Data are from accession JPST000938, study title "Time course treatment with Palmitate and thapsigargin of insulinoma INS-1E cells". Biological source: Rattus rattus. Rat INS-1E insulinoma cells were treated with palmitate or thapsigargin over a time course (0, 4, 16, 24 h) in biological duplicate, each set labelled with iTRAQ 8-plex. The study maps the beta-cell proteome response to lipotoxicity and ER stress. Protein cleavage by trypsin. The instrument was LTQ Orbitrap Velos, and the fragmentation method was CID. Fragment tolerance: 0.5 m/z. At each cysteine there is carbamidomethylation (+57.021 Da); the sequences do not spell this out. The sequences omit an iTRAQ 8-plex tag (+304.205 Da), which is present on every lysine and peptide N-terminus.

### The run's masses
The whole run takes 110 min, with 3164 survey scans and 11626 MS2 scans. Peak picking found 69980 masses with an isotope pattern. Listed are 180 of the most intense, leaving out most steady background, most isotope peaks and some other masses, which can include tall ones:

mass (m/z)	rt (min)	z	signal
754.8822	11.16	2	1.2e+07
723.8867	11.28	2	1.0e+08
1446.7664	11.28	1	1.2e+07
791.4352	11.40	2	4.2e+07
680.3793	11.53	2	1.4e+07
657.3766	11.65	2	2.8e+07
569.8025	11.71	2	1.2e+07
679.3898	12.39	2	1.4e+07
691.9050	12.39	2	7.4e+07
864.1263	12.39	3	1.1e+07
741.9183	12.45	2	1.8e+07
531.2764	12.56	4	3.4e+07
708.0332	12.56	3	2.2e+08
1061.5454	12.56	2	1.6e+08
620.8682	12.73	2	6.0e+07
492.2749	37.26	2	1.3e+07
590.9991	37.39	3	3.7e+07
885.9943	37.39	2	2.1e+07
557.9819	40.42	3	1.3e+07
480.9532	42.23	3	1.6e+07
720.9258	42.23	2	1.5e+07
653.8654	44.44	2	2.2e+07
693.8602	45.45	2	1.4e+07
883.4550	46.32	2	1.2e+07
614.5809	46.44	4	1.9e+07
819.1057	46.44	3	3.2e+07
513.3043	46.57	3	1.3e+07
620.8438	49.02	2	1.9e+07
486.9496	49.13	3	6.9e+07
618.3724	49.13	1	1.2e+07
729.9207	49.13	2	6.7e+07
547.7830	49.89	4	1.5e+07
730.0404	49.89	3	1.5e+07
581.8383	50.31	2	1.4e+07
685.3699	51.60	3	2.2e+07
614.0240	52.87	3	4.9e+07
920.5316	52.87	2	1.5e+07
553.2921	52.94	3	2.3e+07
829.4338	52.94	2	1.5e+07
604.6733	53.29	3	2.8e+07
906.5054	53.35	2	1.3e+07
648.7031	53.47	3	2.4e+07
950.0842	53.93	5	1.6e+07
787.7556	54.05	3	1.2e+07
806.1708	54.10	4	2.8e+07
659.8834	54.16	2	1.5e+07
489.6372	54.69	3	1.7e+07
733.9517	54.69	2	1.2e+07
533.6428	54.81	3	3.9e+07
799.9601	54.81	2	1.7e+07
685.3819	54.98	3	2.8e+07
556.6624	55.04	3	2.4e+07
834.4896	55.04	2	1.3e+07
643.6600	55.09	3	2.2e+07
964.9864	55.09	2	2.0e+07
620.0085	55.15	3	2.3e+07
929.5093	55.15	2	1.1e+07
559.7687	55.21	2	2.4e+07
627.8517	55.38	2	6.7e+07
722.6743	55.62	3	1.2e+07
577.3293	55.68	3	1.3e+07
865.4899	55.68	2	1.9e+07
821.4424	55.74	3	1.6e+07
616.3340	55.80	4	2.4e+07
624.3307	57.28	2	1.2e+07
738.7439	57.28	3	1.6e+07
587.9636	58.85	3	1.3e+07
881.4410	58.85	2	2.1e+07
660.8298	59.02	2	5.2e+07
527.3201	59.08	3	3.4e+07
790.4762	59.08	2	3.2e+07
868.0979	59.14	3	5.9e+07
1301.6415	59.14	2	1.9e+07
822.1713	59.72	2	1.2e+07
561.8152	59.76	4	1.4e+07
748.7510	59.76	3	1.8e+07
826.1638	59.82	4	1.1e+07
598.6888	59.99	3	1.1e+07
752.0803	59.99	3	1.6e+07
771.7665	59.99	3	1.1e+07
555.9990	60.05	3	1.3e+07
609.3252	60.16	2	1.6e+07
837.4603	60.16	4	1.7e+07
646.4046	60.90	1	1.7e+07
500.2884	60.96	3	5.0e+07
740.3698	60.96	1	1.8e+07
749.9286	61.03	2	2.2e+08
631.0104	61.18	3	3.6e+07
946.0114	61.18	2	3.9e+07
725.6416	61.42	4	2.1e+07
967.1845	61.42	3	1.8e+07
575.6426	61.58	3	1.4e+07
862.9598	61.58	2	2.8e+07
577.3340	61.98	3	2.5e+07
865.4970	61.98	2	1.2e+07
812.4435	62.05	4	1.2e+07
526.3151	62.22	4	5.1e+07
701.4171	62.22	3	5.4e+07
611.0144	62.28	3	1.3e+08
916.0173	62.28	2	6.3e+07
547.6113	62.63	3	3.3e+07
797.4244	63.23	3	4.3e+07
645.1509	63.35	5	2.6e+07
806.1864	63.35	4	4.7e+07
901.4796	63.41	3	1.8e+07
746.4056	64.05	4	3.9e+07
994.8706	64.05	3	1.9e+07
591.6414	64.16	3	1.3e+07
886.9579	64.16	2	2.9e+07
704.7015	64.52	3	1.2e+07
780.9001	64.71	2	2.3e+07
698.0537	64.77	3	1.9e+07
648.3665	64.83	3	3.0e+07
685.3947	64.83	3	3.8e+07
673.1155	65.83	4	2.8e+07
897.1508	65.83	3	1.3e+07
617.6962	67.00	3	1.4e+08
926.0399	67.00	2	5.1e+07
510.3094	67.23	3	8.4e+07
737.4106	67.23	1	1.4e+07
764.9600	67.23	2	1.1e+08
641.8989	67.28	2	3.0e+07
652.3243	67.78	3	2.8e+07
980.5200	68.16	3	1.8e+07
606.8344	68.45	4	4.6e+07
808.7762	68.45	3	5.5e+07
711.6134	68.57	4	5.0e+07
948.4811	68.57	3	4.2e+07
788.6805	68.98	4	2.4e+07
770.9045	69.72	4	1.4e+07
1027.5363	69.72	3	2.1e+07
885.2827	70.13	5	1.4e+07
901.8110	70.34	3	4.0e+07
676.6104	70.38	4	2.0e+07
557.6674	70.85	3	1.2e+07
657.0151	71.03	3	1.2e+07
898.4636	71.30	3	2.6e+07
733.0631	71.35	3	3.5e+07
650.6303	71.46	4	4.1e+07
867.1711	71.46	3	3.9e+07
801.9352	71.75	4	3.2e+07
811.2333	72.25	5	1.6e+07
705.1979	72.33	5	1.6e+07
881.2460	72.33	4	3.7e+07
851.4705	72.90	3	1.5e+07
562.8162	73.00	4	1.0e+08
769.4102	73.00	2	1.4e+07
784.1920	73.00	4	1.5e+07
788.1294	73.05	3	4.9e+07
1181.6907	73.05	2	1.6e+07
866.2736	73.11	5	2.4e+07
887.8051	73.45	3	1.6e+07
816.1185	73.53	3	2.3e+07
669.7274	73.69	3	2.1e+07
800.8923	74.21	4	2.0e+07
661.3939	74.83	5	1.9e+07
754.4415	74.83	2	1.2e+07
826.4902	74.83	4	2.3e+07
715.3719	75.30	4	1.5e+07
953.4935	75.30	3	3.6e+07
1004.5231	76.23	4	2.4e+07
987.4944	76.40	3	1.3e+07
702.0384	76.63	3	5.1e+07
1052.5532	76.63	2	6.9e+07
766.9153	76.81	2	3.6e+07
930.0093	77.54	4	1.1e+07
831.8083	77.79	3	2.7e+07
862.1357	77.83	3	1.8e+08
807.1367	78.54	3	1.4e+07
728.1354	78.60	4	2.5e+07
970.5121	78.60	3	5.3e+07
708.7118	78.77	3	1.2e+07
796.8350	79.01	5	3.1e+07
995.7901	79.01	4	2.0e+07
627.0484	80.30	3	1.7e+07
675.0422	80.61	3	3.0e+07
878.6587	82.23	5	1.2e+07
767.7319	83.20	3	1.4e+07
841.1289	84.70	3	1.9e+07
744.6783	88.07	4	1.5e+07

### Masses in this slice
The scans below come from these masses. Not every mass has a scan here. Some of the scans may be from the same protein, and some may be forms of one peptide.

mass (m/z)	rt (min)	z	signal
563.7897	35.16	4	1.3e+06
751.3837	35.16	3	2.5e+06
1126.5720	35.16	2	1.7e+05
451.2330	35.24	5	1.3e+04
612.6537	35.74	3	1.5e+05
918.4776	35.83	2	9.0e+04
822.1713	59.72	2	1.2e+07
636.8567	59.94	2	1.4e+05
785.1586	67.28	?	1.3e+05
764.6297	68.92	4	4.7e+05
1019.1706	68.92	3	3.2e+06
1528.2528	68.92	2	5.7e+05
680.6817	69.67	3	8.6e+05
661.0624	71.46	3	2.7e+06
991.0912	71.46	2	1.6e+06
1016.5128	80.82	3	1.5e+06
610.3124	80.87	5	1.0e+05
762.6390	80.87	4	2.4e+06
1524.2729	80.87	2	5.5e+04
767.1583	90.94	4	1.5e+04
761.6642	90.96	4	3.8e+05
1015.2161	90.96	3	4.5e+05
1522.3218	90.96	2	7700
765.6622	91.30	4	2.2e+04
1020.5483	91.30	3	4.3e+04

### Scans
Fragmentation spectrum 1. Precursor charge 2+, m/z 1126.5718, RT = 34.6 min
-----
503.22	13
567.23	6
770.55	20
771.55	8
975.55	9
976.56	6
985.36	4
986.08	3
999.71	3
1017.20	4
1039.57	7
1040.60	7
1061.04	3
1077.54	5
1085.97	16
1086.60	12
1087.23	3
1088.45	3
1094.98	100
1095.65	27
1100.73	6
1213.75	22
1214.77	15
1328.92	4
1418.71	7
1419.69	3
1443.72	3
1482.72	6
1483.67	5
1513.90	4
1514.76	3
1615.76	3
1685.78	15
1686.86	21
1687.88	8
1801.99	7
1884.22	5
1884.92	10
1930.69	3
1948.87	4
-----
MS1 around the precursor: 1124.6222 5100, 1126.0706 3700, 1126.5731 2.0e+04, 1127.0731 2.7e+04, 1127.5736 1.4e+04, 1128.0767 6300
Annotated peaks: 770.55 (y3), 999.71 (y5), 1100.73 (y6), 1213.75 (y7), 1328.92 (y8), 1513.90 (y10), 1685.78 (y12), 567.23 (b2), 1039.57 (b7), 1482.72 (b11), 1801.99 (b13), 771.55 (y3 13C), 1214.77 (y7 13C), 1483.67 (b11 13C), 1514.76 (y10 13C)
Candidate sequences: {"M[Oxidation]DATANDITNDRYK": "very strong, 99%"}
Protein: Protein disulfide-isomerase A4 (Pdia4, P38659, Rattus norvegicus)

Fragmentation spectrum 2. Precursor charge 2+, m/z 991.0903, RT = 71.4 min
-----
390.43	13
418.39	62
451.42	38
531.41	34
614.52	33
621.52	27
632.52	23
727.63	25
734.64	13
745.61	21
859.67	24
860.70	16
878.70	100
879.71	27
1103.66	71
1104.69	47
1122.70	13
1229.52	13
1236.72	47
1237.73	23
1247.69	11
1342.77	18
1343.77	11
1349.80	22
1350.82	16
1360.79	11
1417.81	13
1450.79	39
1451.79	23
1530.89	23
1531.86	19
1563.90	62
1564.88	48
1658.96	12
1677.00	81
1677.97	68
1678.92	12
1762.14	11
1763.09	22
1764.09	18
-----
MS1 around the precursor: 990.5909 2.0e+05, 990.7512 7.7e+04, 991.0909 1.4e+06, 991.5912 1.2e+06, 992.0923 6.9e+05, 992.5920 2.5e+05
Annotated peaks: 451.42 (y1), 621.52 (y3), 734.64 (y4), 878.70 (y6), 1122.70 (y8), 1236.72 (y9), 1349.80 (y10), 1450.79 (y11), 1563.90 (y12), 418.39 (b1), 531.41 (b2), 632.52 (b3), 745.61 (b4), 859.67 (b5), 1103.66 (b7), 1247.69 (b9), 1360.79 (b10), 1417.81 (b11), 1530.89 (b12), 614.52 (b3-H2O), 727.63 (b4-H2O), 1342.77 (b10-H2O), 390.43 (a1), 860.70 (b5 13C), 879.71 (y6 13C), 1104.69 (b7 13C), 1237.73 (y9 13C), 1350.82 (y10 13C), 1451.79 (y11 13C), 1531.86 (b12 13C), 1564.88 (y12 13C)
Candidate sequences: {"ILTINEDGSLGLK": "very strong, 99%"}
Protein: Zinc finger protein 148 (Znf148, Q62806, Rattus norvegicus)

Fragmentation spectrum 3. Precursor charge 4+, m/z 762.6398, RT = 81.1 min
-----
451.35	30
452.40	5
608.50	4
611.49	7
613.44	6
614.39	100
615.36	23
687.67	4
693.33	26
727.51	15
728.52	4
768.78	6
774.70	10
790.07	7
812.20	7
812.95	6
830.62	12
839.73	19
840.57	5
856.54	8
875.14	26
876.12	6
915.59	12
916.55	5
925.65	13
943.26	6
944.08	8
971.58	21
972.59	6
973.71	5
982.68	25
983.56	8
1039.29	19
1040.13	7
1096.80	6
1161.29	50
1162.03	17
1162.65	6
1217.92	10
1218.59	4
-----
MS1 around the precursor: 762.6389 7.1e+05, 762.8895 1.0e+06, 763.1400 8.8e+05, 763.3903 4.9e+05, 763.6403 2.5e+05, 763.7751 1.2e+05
Annotated peaks: 451.35 (y1), 614.39 (y2), 727.51 (y3), 856.54 (y4), 971.58 (y5), 608.50 (b7(2+)), 790.07 (b10(2+)), 839.73 (b11(2+)), 875.14 (b12(2+)), 925.65 (b13(2+)), 982.68 (b14(2+)), 1039.29 (b15(2+)), 1096.80 (b16(2+)), 1161.29 (b17(2+)), 1217.92 (b18(2+)), 830.62 (b11-H2O(2+)), 615.36 (y2 13C), 728.52 (y3 13C), 972.59 (y5 13C)
Candidate sequences: {"FDRFNACFESVATNIDEIYK": "very strong, 99%"}
Protein: Structural maintenance of chromosomes protein 1A (Smc1a, Q9Z1M9, Rattus norvegicus)

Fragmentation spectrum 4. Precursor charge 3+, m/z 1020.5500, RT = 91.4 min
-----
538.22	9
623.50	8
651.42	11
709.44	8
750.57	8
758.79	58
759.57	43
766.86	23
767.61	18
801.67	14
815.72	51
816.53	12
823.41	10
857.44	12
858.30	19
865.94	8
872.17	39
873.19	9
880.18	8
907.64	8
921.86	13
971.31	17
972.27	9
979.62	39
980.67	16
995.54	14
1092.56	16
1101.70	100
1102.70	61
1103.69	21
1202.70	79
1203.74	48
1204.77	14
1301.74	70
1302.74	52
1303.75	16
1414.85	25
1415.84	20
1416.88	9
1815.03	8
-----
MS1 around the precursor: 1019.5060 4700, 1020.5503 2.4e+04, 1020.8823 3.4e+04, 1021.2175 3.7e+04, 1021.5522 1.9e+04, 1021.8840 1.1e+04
Annotated peaks: 857.44 (y8), 1101.70 (y10), 1202.70 (y11), 1301.74 (y12), 651.42 (y12(2+)), 1414.85 (y13), 1815.03 (y17), 979.62 (b7), 1092.56 (b8), 623.50 (b9(2+)), 709.44 (b11(2+)), 766.86 (b12(2+)), 880.18 (b14(2+)), 823.41 (b13(2+) or y23(3+)), 980.67 (b7 13C), 1102.70 (y10 13C), 1203.74 (y11 13C), 1415.84 (y13 13C)
Candidate sequences: {"NSSIASDIH[Oxidation]GDDLIVTPFAQVLASLR": "weak, 40%"}
Protein: 3',5'-cyclic-AMP phosphodiesterase 4D (Pde4d, P14270, Rattus norvegicus), if the peptide is right

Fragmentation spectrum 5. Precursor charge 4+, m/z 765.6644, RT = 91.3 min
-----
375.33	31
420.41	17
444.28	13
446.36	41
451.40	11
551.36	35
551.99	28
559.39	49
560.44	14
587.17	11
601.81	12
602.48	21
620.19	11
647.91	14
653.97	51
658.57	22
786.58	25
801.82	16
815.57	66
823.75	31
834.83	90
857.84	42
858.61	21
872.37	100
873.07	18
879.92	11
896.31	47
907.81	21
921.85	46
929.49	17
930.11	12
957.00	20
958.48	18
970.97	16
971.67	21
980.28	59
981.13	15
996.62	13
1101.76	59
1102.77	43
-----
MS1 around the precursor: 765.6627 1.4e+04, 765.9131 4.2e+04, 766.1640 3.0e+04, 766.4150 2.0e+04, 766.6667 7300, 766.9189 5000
Annotated peaks: none
Candidate sequences: not identified

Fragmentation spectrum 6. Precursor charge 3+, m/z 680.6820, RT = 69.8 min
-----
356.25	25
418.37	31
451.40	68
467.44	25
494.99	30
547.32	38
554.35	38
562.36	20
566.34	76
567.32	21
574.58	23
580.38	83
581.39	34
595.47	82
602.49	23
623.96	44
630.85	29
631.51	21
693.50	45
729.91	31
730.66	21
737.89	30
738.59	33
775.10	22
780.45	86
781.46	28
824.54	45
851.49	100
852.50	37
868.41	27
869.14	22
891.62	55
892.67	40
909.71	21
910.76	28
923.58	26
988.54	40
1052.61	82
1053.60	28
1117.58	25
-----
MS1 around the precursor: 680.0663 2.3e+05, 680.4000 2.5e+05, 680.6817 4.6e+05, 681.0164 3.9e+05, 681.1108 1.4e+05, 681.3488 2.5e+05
Annotated peaks: 566.34 (y4), 780.45 (y6), 851.49 (y7), 988.54 (y8), 494.99 (y8(2+)), 1117.58 (y9), 418.37 (b1), 547.32 (b2), 824.54 (b4), 923.58 (b5), 1052.61 (b6), 595.47 (b7(2+)), 630.85 (b8(2+)), 737.89 (b10(2+)), 869.14 (b12(2+)), 567.32 (y4 13C), 781.46 (y6 13C), 852.50 (y7 13C), 1053.60 (b6 13C)
Candidate sequences: {"IEYNVEHAVDYVER": "very strong, 99%"}
Protein: Syntaxin-1A (Stx1a, P32851, Rattus norvegicus)

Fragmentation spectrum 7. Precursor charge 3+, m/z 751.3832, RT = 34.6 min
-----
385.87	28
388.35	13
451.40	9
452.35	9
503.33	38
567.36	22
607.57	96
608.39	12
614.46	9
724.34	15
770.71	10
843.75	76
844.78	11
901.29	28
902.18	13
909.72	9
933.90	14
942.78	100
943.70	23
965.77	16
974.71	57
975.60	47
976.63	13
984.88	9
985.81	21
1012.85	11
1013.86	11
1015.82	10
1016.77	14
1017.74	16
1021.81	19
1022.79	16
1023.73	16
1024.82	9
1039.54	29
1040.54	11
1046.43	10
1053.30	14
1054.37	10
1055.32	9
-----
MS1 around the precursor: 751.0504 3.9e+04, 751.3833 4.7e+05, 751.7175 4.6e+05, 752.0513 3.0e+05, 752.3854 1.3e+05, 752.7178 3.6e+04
Annotated peaks: 451.40 (y1), 614.46 (y2), 385.87 (y3(2+)), 607.57 (y7(2+)), 843.75 (y12(2+)), 567.36 (b2), 1039.54 (b7), 901.29 (y13(2+) or b13(2+)), 1040.54 (b7 13C)
Candidate sequences: {"M[Oxidation]DATANDITNDRYK": "strong, 90%"}
Protein: Protein disulfide-isomerase A4 (Pdia4, P38659, Rattus norvegicus)

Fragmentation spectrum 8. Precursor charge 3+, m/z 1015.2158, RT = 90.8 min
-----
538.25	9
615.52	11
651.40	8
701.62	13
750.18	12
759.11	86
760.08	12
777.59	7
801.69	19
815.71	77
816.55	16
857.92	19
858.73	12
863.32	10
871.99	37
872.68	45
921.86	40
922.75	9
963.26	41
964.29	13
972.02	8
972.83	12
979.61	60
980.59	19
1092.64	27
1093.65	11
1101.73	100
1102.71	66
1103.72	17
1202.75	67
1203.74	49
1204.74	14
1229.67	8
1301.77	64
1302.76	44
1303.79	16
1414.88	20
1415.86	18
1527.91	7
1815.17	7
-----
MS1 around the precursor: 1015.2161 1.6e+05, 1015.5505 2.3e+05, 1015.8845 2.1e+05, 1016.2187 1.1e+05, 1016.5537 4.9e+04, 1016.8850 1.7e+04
Annotated peaks: 1101.73 (y10), 1202.75 (y11), 1301.77 (y12), 1414.88 (y13), 1527.91 (y14), 1815.17 (y17), 777.59 (b5), 979.61 (b7), 1092.64 (b8), 1229.67 (b9), 615.52 (b9(2+)), 701.62 (b11(2+)), 759.11 (b12(2+)), 815.71 (b13(2+)), 871.99 (b14(2+)), 921.86 (b15(2+)), 972.02 (b16(2+)), 963.26 (b16-H2O(2+)), 651.40 (y12(2+) or y18(3+)), 863.32 (b14-H2O(2+) or b14-NH3(2+)), 980.59 (b7 13C), 1093.65 (b8 13C), 1102.71 (y10 13C), 1203.74 (y11 13C), 1302.76 (y12 13C), 1415.86 (y13 13C)
Candidate sequences: {"NSSIASDIHGDDLIVTPFAQVLASLR": "strong, 90%"}
Protein: 3',5'-cyclic-AMP phosphodiesterase 4D (Pde4d, P14270, Rattus norvegicus)

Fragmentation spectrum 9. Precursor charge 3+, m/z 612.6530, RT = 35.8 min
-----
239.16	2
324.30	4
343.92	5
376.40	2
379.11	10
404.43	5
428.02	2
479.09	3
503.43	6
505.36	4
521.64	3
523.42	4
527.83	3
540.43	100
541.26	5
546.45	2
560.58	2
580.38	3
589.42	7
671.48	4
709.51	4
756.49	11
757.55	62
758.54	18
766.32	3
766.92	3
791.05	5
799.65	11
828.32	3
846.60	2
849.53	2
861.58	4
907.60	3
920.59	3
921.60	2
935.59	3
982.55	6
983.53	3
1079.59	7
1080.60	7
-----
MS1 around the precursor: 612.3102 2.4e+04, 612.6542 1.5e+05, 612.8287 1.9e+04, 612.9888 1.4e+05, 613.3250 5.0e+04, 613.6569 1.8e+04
Annotated peaks: 756.49 (y7), 982.55 (y9), 1079.59 (y10), 540.43 (y10(2+)), 757.55 (b6), 1080.60 (b9), 580.38 (b10-H2O(2+)), 379.11 (y7(2+) or b6(2+)), 758.54 (b6 13C), 983.53 (y9 13C)
Candidate sequences: {"GLGGPAPPEPDSGPQR": "strong, 90%"}
Protein: Metal transporter CNNM2 (Cnnm2, Q5U2P1, Rattus norvegicus)

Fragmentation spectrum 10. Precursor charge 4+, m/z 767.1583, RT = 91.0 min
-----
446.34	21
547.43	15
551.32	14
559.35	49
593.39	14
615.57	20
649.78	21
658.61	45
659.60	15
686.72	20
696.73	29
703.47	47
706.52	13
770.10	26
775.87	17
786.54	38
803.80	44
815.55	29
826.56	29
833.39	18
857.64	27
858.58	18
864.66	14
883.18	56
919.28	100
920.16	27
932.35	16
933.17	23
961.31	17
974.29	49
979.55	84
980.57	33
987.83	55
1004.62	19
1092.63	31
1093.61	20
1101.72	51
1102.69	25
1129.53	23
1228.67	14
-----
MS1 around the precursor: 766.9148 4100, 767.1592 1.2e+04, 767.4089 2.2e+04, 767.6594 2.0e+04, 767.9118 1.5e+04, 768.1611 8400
Against scan 8, this peptide measures about 21.98 Da heavier. Recurring here: that scan's b7, b8, b9(2+) and y10. Moved by the same mass, divided by the ion's charge: that scan's b12(2+) to 770.10, b13(2+) to 826.56, b14(2+) to 883.18.
Annotated peaks: 446.34 (y4), 559.35 (y5), 658.61 (y6), 786.54 (y7), 857.64 (y8), 1004.62 (y9), 1101.72 (y10), 833.39 (y15(2+)), 919.28 (y17(2+)), 987.83 (y18(2+)), 696.73 (y19(3+)), 593.39 (b3), 706.52 (b4), 864.66 (b6), 979.55 (b7), 1092.63 (b8), 615.57 (b9(2+)), 770.10 (b12(2+)), 826.56 (b13(2+)), 883.18 (b14(2+)), 974.29 (b16-H2O(2+)), 659.60 (y6 13C), 858.58 (y8 13C), 980.57 (b7 13C), 1093.61 (b8 13C), 1102.69 (y10 13C)
Candidate sequences: {"NSSIASDIHGDDLIVTPFAQVLASLR plus a sodium ion in place of a proton (+21.982 Da), site not determined": "strong, 90%"}
Protein: 3',5'-cyclic-AMP phosphodiesterase 4D (Pde4d, P14270, Rattus norvegicus)

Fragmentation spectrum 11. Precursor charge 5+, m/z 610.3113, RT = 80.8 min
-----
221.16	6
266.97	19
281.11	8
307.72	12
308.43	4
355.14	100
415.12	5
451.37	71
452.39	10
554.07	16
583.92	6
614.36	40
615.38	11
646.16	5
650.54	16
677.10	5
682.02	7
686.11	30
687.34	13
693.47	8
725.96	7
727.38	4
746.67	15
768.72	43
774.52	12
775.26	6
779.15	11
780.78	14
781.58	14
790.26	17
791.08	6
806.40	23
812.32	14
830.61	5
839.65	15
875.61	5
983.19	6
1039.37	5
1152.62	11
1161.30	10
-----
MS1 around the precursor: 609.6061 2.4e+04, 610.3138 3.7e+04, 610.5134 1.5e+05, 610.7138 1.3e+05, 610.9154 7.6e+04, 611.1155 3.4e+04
Same neutral mass as scan 3, in a different charge state and at about the same time. Shared peaks include scan 3's b10(2+), b11(2+), b15(2+), b17(2+), y1, y2 and y3.
Annotated peaks: 451.37 (y1), 614.36 (y2), 307.72 (y2(2+)), 727.38 (y3), 650.54 (y8(2+)), 686.11 (y9(2+)), 779.15 (y11(2+)), 682.02 (b8(2+)), 746.67 (b9(2+)), 790.26 (b10(2+)), 839.65 (b11(2+)), 1039.37 (b15(2+)), 1161.30 (b17(2+)), 830.61 (b11-H2O(2+)), 615.38 (y2 13C)
Candidate sequences: {"FDRFNACFESVATNIDEIYK": "very strong, 99%"}
Protein: Structural maintenance of chromosomes protein 1A (Smc1a, Q9Z1M9, Rattus norvegicus)

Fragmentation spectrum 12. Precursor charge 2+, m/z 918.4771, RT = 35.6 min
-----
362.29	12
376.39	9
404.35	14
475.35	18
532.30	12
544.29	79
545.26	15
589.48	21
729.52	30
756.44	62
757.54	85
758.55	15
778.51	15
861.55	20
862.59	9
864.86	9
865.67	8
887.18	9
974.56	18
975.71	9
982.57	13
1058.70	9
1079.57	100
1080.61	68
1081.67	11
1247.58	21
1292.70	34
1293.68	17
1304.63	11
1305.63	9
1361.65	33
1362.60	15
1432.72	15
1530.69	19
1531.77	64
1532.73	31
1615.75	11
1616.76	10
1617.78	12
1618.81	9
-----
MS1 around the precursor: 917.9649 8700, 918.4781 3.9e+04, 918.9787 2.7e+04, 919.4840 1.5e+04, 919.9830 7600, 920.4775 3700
The same neutral mass as scan 9, at another charge and at about the same time. Recurring here: that scan's b6, y7, y9 and y10.
Annotated peaks: 544.29 (y5), 756.44 (y7), 982.57 (y9), 1079.57 (y10), 1247.58 (y12), 1304.63 (y13), 1361.65 (y14), 362.29 (b1), 475.35 (b2), 532.30 (b3), 589.48 (b4), 757.54 (b6), 1292.70 (b11), 729.52 (a6), 545.26 (y5 13C), 758.55 (b6 13C), 1293.68 (b11 13C), 1305.63 (y13 13C), 1362.60 (y14 13C)
Candidate sequences: {"GLGGPAPPEPDSGPQR": "very strong, 99%"}
Protein: Metal transporter CNNM2 (Cnnm2, Q5U2P1, Rattus norvegicus)

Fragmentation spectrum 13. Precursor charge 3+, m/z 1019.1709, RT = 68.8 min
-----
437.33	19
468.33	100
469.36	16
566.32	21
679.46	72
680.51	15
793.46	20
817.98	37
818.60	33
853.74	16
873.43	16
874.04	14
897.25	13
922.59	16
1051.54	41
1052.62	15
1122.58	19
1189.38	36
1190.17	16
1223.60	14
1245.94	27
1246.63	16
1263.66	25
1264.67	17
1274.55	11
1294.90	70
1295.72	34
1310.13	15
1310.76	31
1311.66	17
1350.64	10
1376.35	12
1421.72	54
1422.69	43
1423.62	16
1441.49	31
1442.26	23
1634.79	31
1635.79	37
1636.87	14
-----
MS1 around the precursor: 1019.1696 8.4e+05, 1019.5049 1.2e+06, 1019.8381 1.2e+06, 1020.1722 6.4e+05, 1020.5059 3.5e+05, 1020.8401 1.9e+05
Annotated peaks: 437.33 (y3), 566.32 (y4), 793.46 (y6), 922.59 (y7), 1051.54 (y8), 1122.58 (y9), 1223.60 (y10), 1634.79 (y14), 817.98 (y14(2+)), 853.74 (y15(2+)), 897.25 (y16(2+)), 1294.90 (y24(2+)), 468.33 (b1), 1263.66 (b9), 1350.64 (b10), 1421.72 (b11), 1310.13 (b22(2+)), 1441.49 (b24(2+)), 679.46 (y5 or b3), 873.43 (b5 or b14(2+)), 1189.38 (y22(2+) or b20(2+)), 1245.94 (b21(2+) or y23(2+)), 469.36 (b1 13C), 1052.62 (y8 13C), 1264.67 (b9 13C), 1422.69 (b11 13C), 1635.79 (y14 13C)
Candidate sequences: {"YPNPPM[Oxidation]GSVSAPNLSTAEENLEYVR": "very strong, 98%"}
Protein: Crk-like protein (Crkl, Q5U2U2, Rattus norvegicus)

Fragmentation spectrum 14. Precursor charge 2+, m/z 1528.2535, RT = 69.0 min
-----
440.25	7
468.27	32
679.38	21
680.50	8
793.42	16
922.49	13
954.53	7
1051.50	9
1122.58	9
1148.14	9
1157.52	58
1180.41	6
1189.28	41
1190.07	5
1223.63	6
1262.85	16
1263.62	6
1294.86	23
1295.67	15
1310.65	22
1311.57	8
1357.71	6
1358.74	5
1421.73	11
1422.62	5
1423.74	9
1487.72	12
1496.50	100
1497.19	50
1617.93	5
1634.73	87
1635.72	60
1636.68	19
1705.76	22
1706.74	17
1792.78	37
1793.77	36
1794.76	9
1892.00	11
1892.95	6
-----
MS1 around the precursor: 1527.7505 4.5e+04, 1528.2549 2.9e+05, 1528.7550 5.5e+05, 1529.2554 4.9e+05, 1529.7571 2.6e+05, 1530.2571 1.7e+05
Same neutral mass as scan 13, in a different charge state and at about the same time. Shared peaks include that scan's b11, y6, y7, y8, y9, y10, y14 and y24(2+).
Annotated peaks: 793.42 (y6), 922.49 (y7), 1051.50 (y8), 1122.58 (y9), 1223.63 (y10), 1310.65 (y11), 1423.74 (y12), 1634.73 (y14), 1705.76 (y15), 1792.78 (y16), 1892.00 (y17), 1189.28 (y22(2+)), 1294.86 (y24(2+)), 468.27 (b1), 1263.62 (b9), 1421.73 (b11), 1617.93 (y14-NH3), 440.25 (a1), 679.38 (b3 or y5), 1311.57 (y11 13C), 1422.62 (b11 13C), 1635.72 (y14 13C), 1706.74 (y15 13C), 1793.77 (y16 13C), 1892.95 (y17 13C)
Candidate sequences: {"YPNPPM[Oxidation]GSVSAPNLSTAEENLEYVR": "very strong, 99%"}
Protein: Crk-like protein (Crkl, Q5U2U2, Rattus norvegicus)

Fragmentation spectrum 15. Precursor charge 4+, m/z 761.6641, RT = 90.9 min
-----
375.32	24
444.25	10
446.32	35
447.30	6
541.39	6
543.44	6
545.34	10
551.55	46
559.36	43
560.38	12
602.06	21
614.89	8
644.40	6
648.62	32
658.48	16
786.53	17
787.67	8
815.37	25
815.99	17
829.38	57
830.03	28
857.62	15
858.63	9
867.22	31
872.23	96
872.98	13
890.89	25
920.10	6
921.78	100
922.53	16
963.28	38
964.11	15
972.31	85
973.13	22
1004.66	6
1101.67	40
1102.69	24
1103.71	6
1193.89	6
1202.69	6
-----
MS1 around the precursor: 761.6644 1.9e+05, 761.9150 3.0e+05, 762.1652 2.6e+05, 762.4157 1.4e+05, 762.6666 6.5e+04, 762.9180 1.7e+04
The same neutral mass as scan 8, in a different charge state and at about the same time. Recurring here: that scan's b13(2+), b14(2+), b15(2+), b16(2+), y10 and y11.
Annotated peaks: 375.32 (y3), 446.32 (y4), 559.36 (y5), 658.48 (y6), 786.53 (y7), 857.62 (y8), 1004.66 (y9), 1101.67 (y10), 551.55 (y10(2+)), 1202.69 (y11), 602.06 (y11(2+)), 815.37 (b13(2+)), 872.23 (b14(2+)), 921.78 (b15(2+)), 972.31 (b16(2+)), 1193.89 (b20(2+)), 541.39 (y5-H2O), 963.28 (b16-H2O(2+)), 447.30 (y4 13C), 560.38 (y5 13C), 787.67 (y7 13C), 858.63 (y8 13C), 1102.69 (y10 13C)
Candidate sequences: {"NSSIASDIHGDDLIVTPFAQVLASLR": "strong, 90%"}
Protein: 3',5'-cyclic-AMP phosphodiesterase 4D (Pde4d, P14270, Rattus norvegicus)

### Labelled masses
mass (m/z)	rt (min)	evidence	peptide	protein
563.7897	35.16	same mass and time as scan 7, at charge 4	M[Oxidation]DATANDITNDRYK	Pdia4
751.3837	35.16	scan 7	M[Oxidation]DATANDITNDRYK	Pdia4
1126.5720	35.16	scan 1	M[Oxidation]DATANDITNDRYK	Pdia4
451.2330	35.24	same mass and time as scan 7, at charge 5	M[Oxidation]DATANDITNDRYK	Pdia4
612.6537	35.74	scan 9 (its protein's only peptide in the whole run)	GLGGPAPPEPDSGPQR	Cnnm2 (rests on one peptide)
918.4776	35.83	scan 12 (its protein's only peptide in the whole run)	GLGGPAPPEPDSGPQR	Cnnm2 (rests on one peptide)
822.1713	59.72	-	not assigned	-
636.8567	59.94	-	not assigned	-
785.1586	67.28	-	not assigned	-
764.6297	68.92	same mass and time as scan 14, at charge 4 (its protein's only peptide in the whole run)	YPNPPM[Oxidation]GSVSAPNLSTAEENLEYVR	Crkl (rests on one peptide)
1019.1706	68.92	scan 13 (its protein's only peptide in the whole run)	YPNPPM[Oxidation]GSVSAPNLSTAEENLEYVR	Crkl (rests on one peptide)
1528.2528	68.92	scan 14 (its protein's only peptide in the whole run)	YPNPPM[Oxidation]GSVSAPNLSTAEENLEYVR	Crkl (rests on one peptide)
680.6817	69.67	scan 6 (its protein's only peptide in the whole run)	IEYNVEHAVDYVER	Stx1a (rests on one peptide)
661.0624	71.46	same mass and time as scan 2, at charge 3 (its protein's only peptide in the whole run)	ILTINEDGSLGLK	Znf148 (rests on one peptide)
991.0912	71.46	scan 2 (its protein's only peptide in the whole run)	ILTINEDGSLGLK	Znf148 (rests on one peptide)
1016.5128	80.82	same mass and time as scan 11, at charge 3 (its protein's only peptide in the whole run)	FDRFNACFESVATNIDEIYK	Smc1a (rests on one peptide)
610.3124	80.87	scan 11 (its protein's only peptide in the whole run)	FDRFNACFESVATNIDEIYK	Smc1a (rests on one peptide)
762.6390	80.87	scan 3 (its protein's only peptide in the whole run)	FDRFNACFESVATNIDEIYK	Smc1a (rests on one peptide)
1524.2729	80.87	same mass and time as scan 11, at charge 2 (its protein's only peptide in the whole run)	FDRFNACFESVATNIDEIYK	Smc1a (rests on one peptide)
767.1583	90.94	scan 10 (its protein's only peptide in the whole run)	NSSIASDIHGDDLIVTPFAQVLASLR plus a sodium ion in place of a proton (+21.982 Da), site not determined	Pde4d (rests on one peptide)
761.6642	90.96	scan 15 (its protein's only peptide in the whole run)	NSSIASDIHGDDLIVTPFAQVLASLR	Pde4d (rests on one peptide)
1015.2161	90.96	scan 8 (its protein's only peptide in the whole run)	NSSIASDIHGDDLIVTPFAQVLASLR	Pde4d (rests on one peptide)
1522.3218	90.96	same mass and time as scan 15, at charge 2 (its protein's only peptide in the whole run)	NSSIASDIHGDDLIVTPFAQVLASLR	Pde4d (rests on one peptide)
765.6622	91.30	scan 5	not assigned	-
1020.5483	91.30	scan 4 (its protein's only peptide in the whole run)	NSSIASDIH[Oxidation]GDDLIVTPFAQVLASLR (only a guess)	Pde4d, if the peptide is right (rests on one peptide)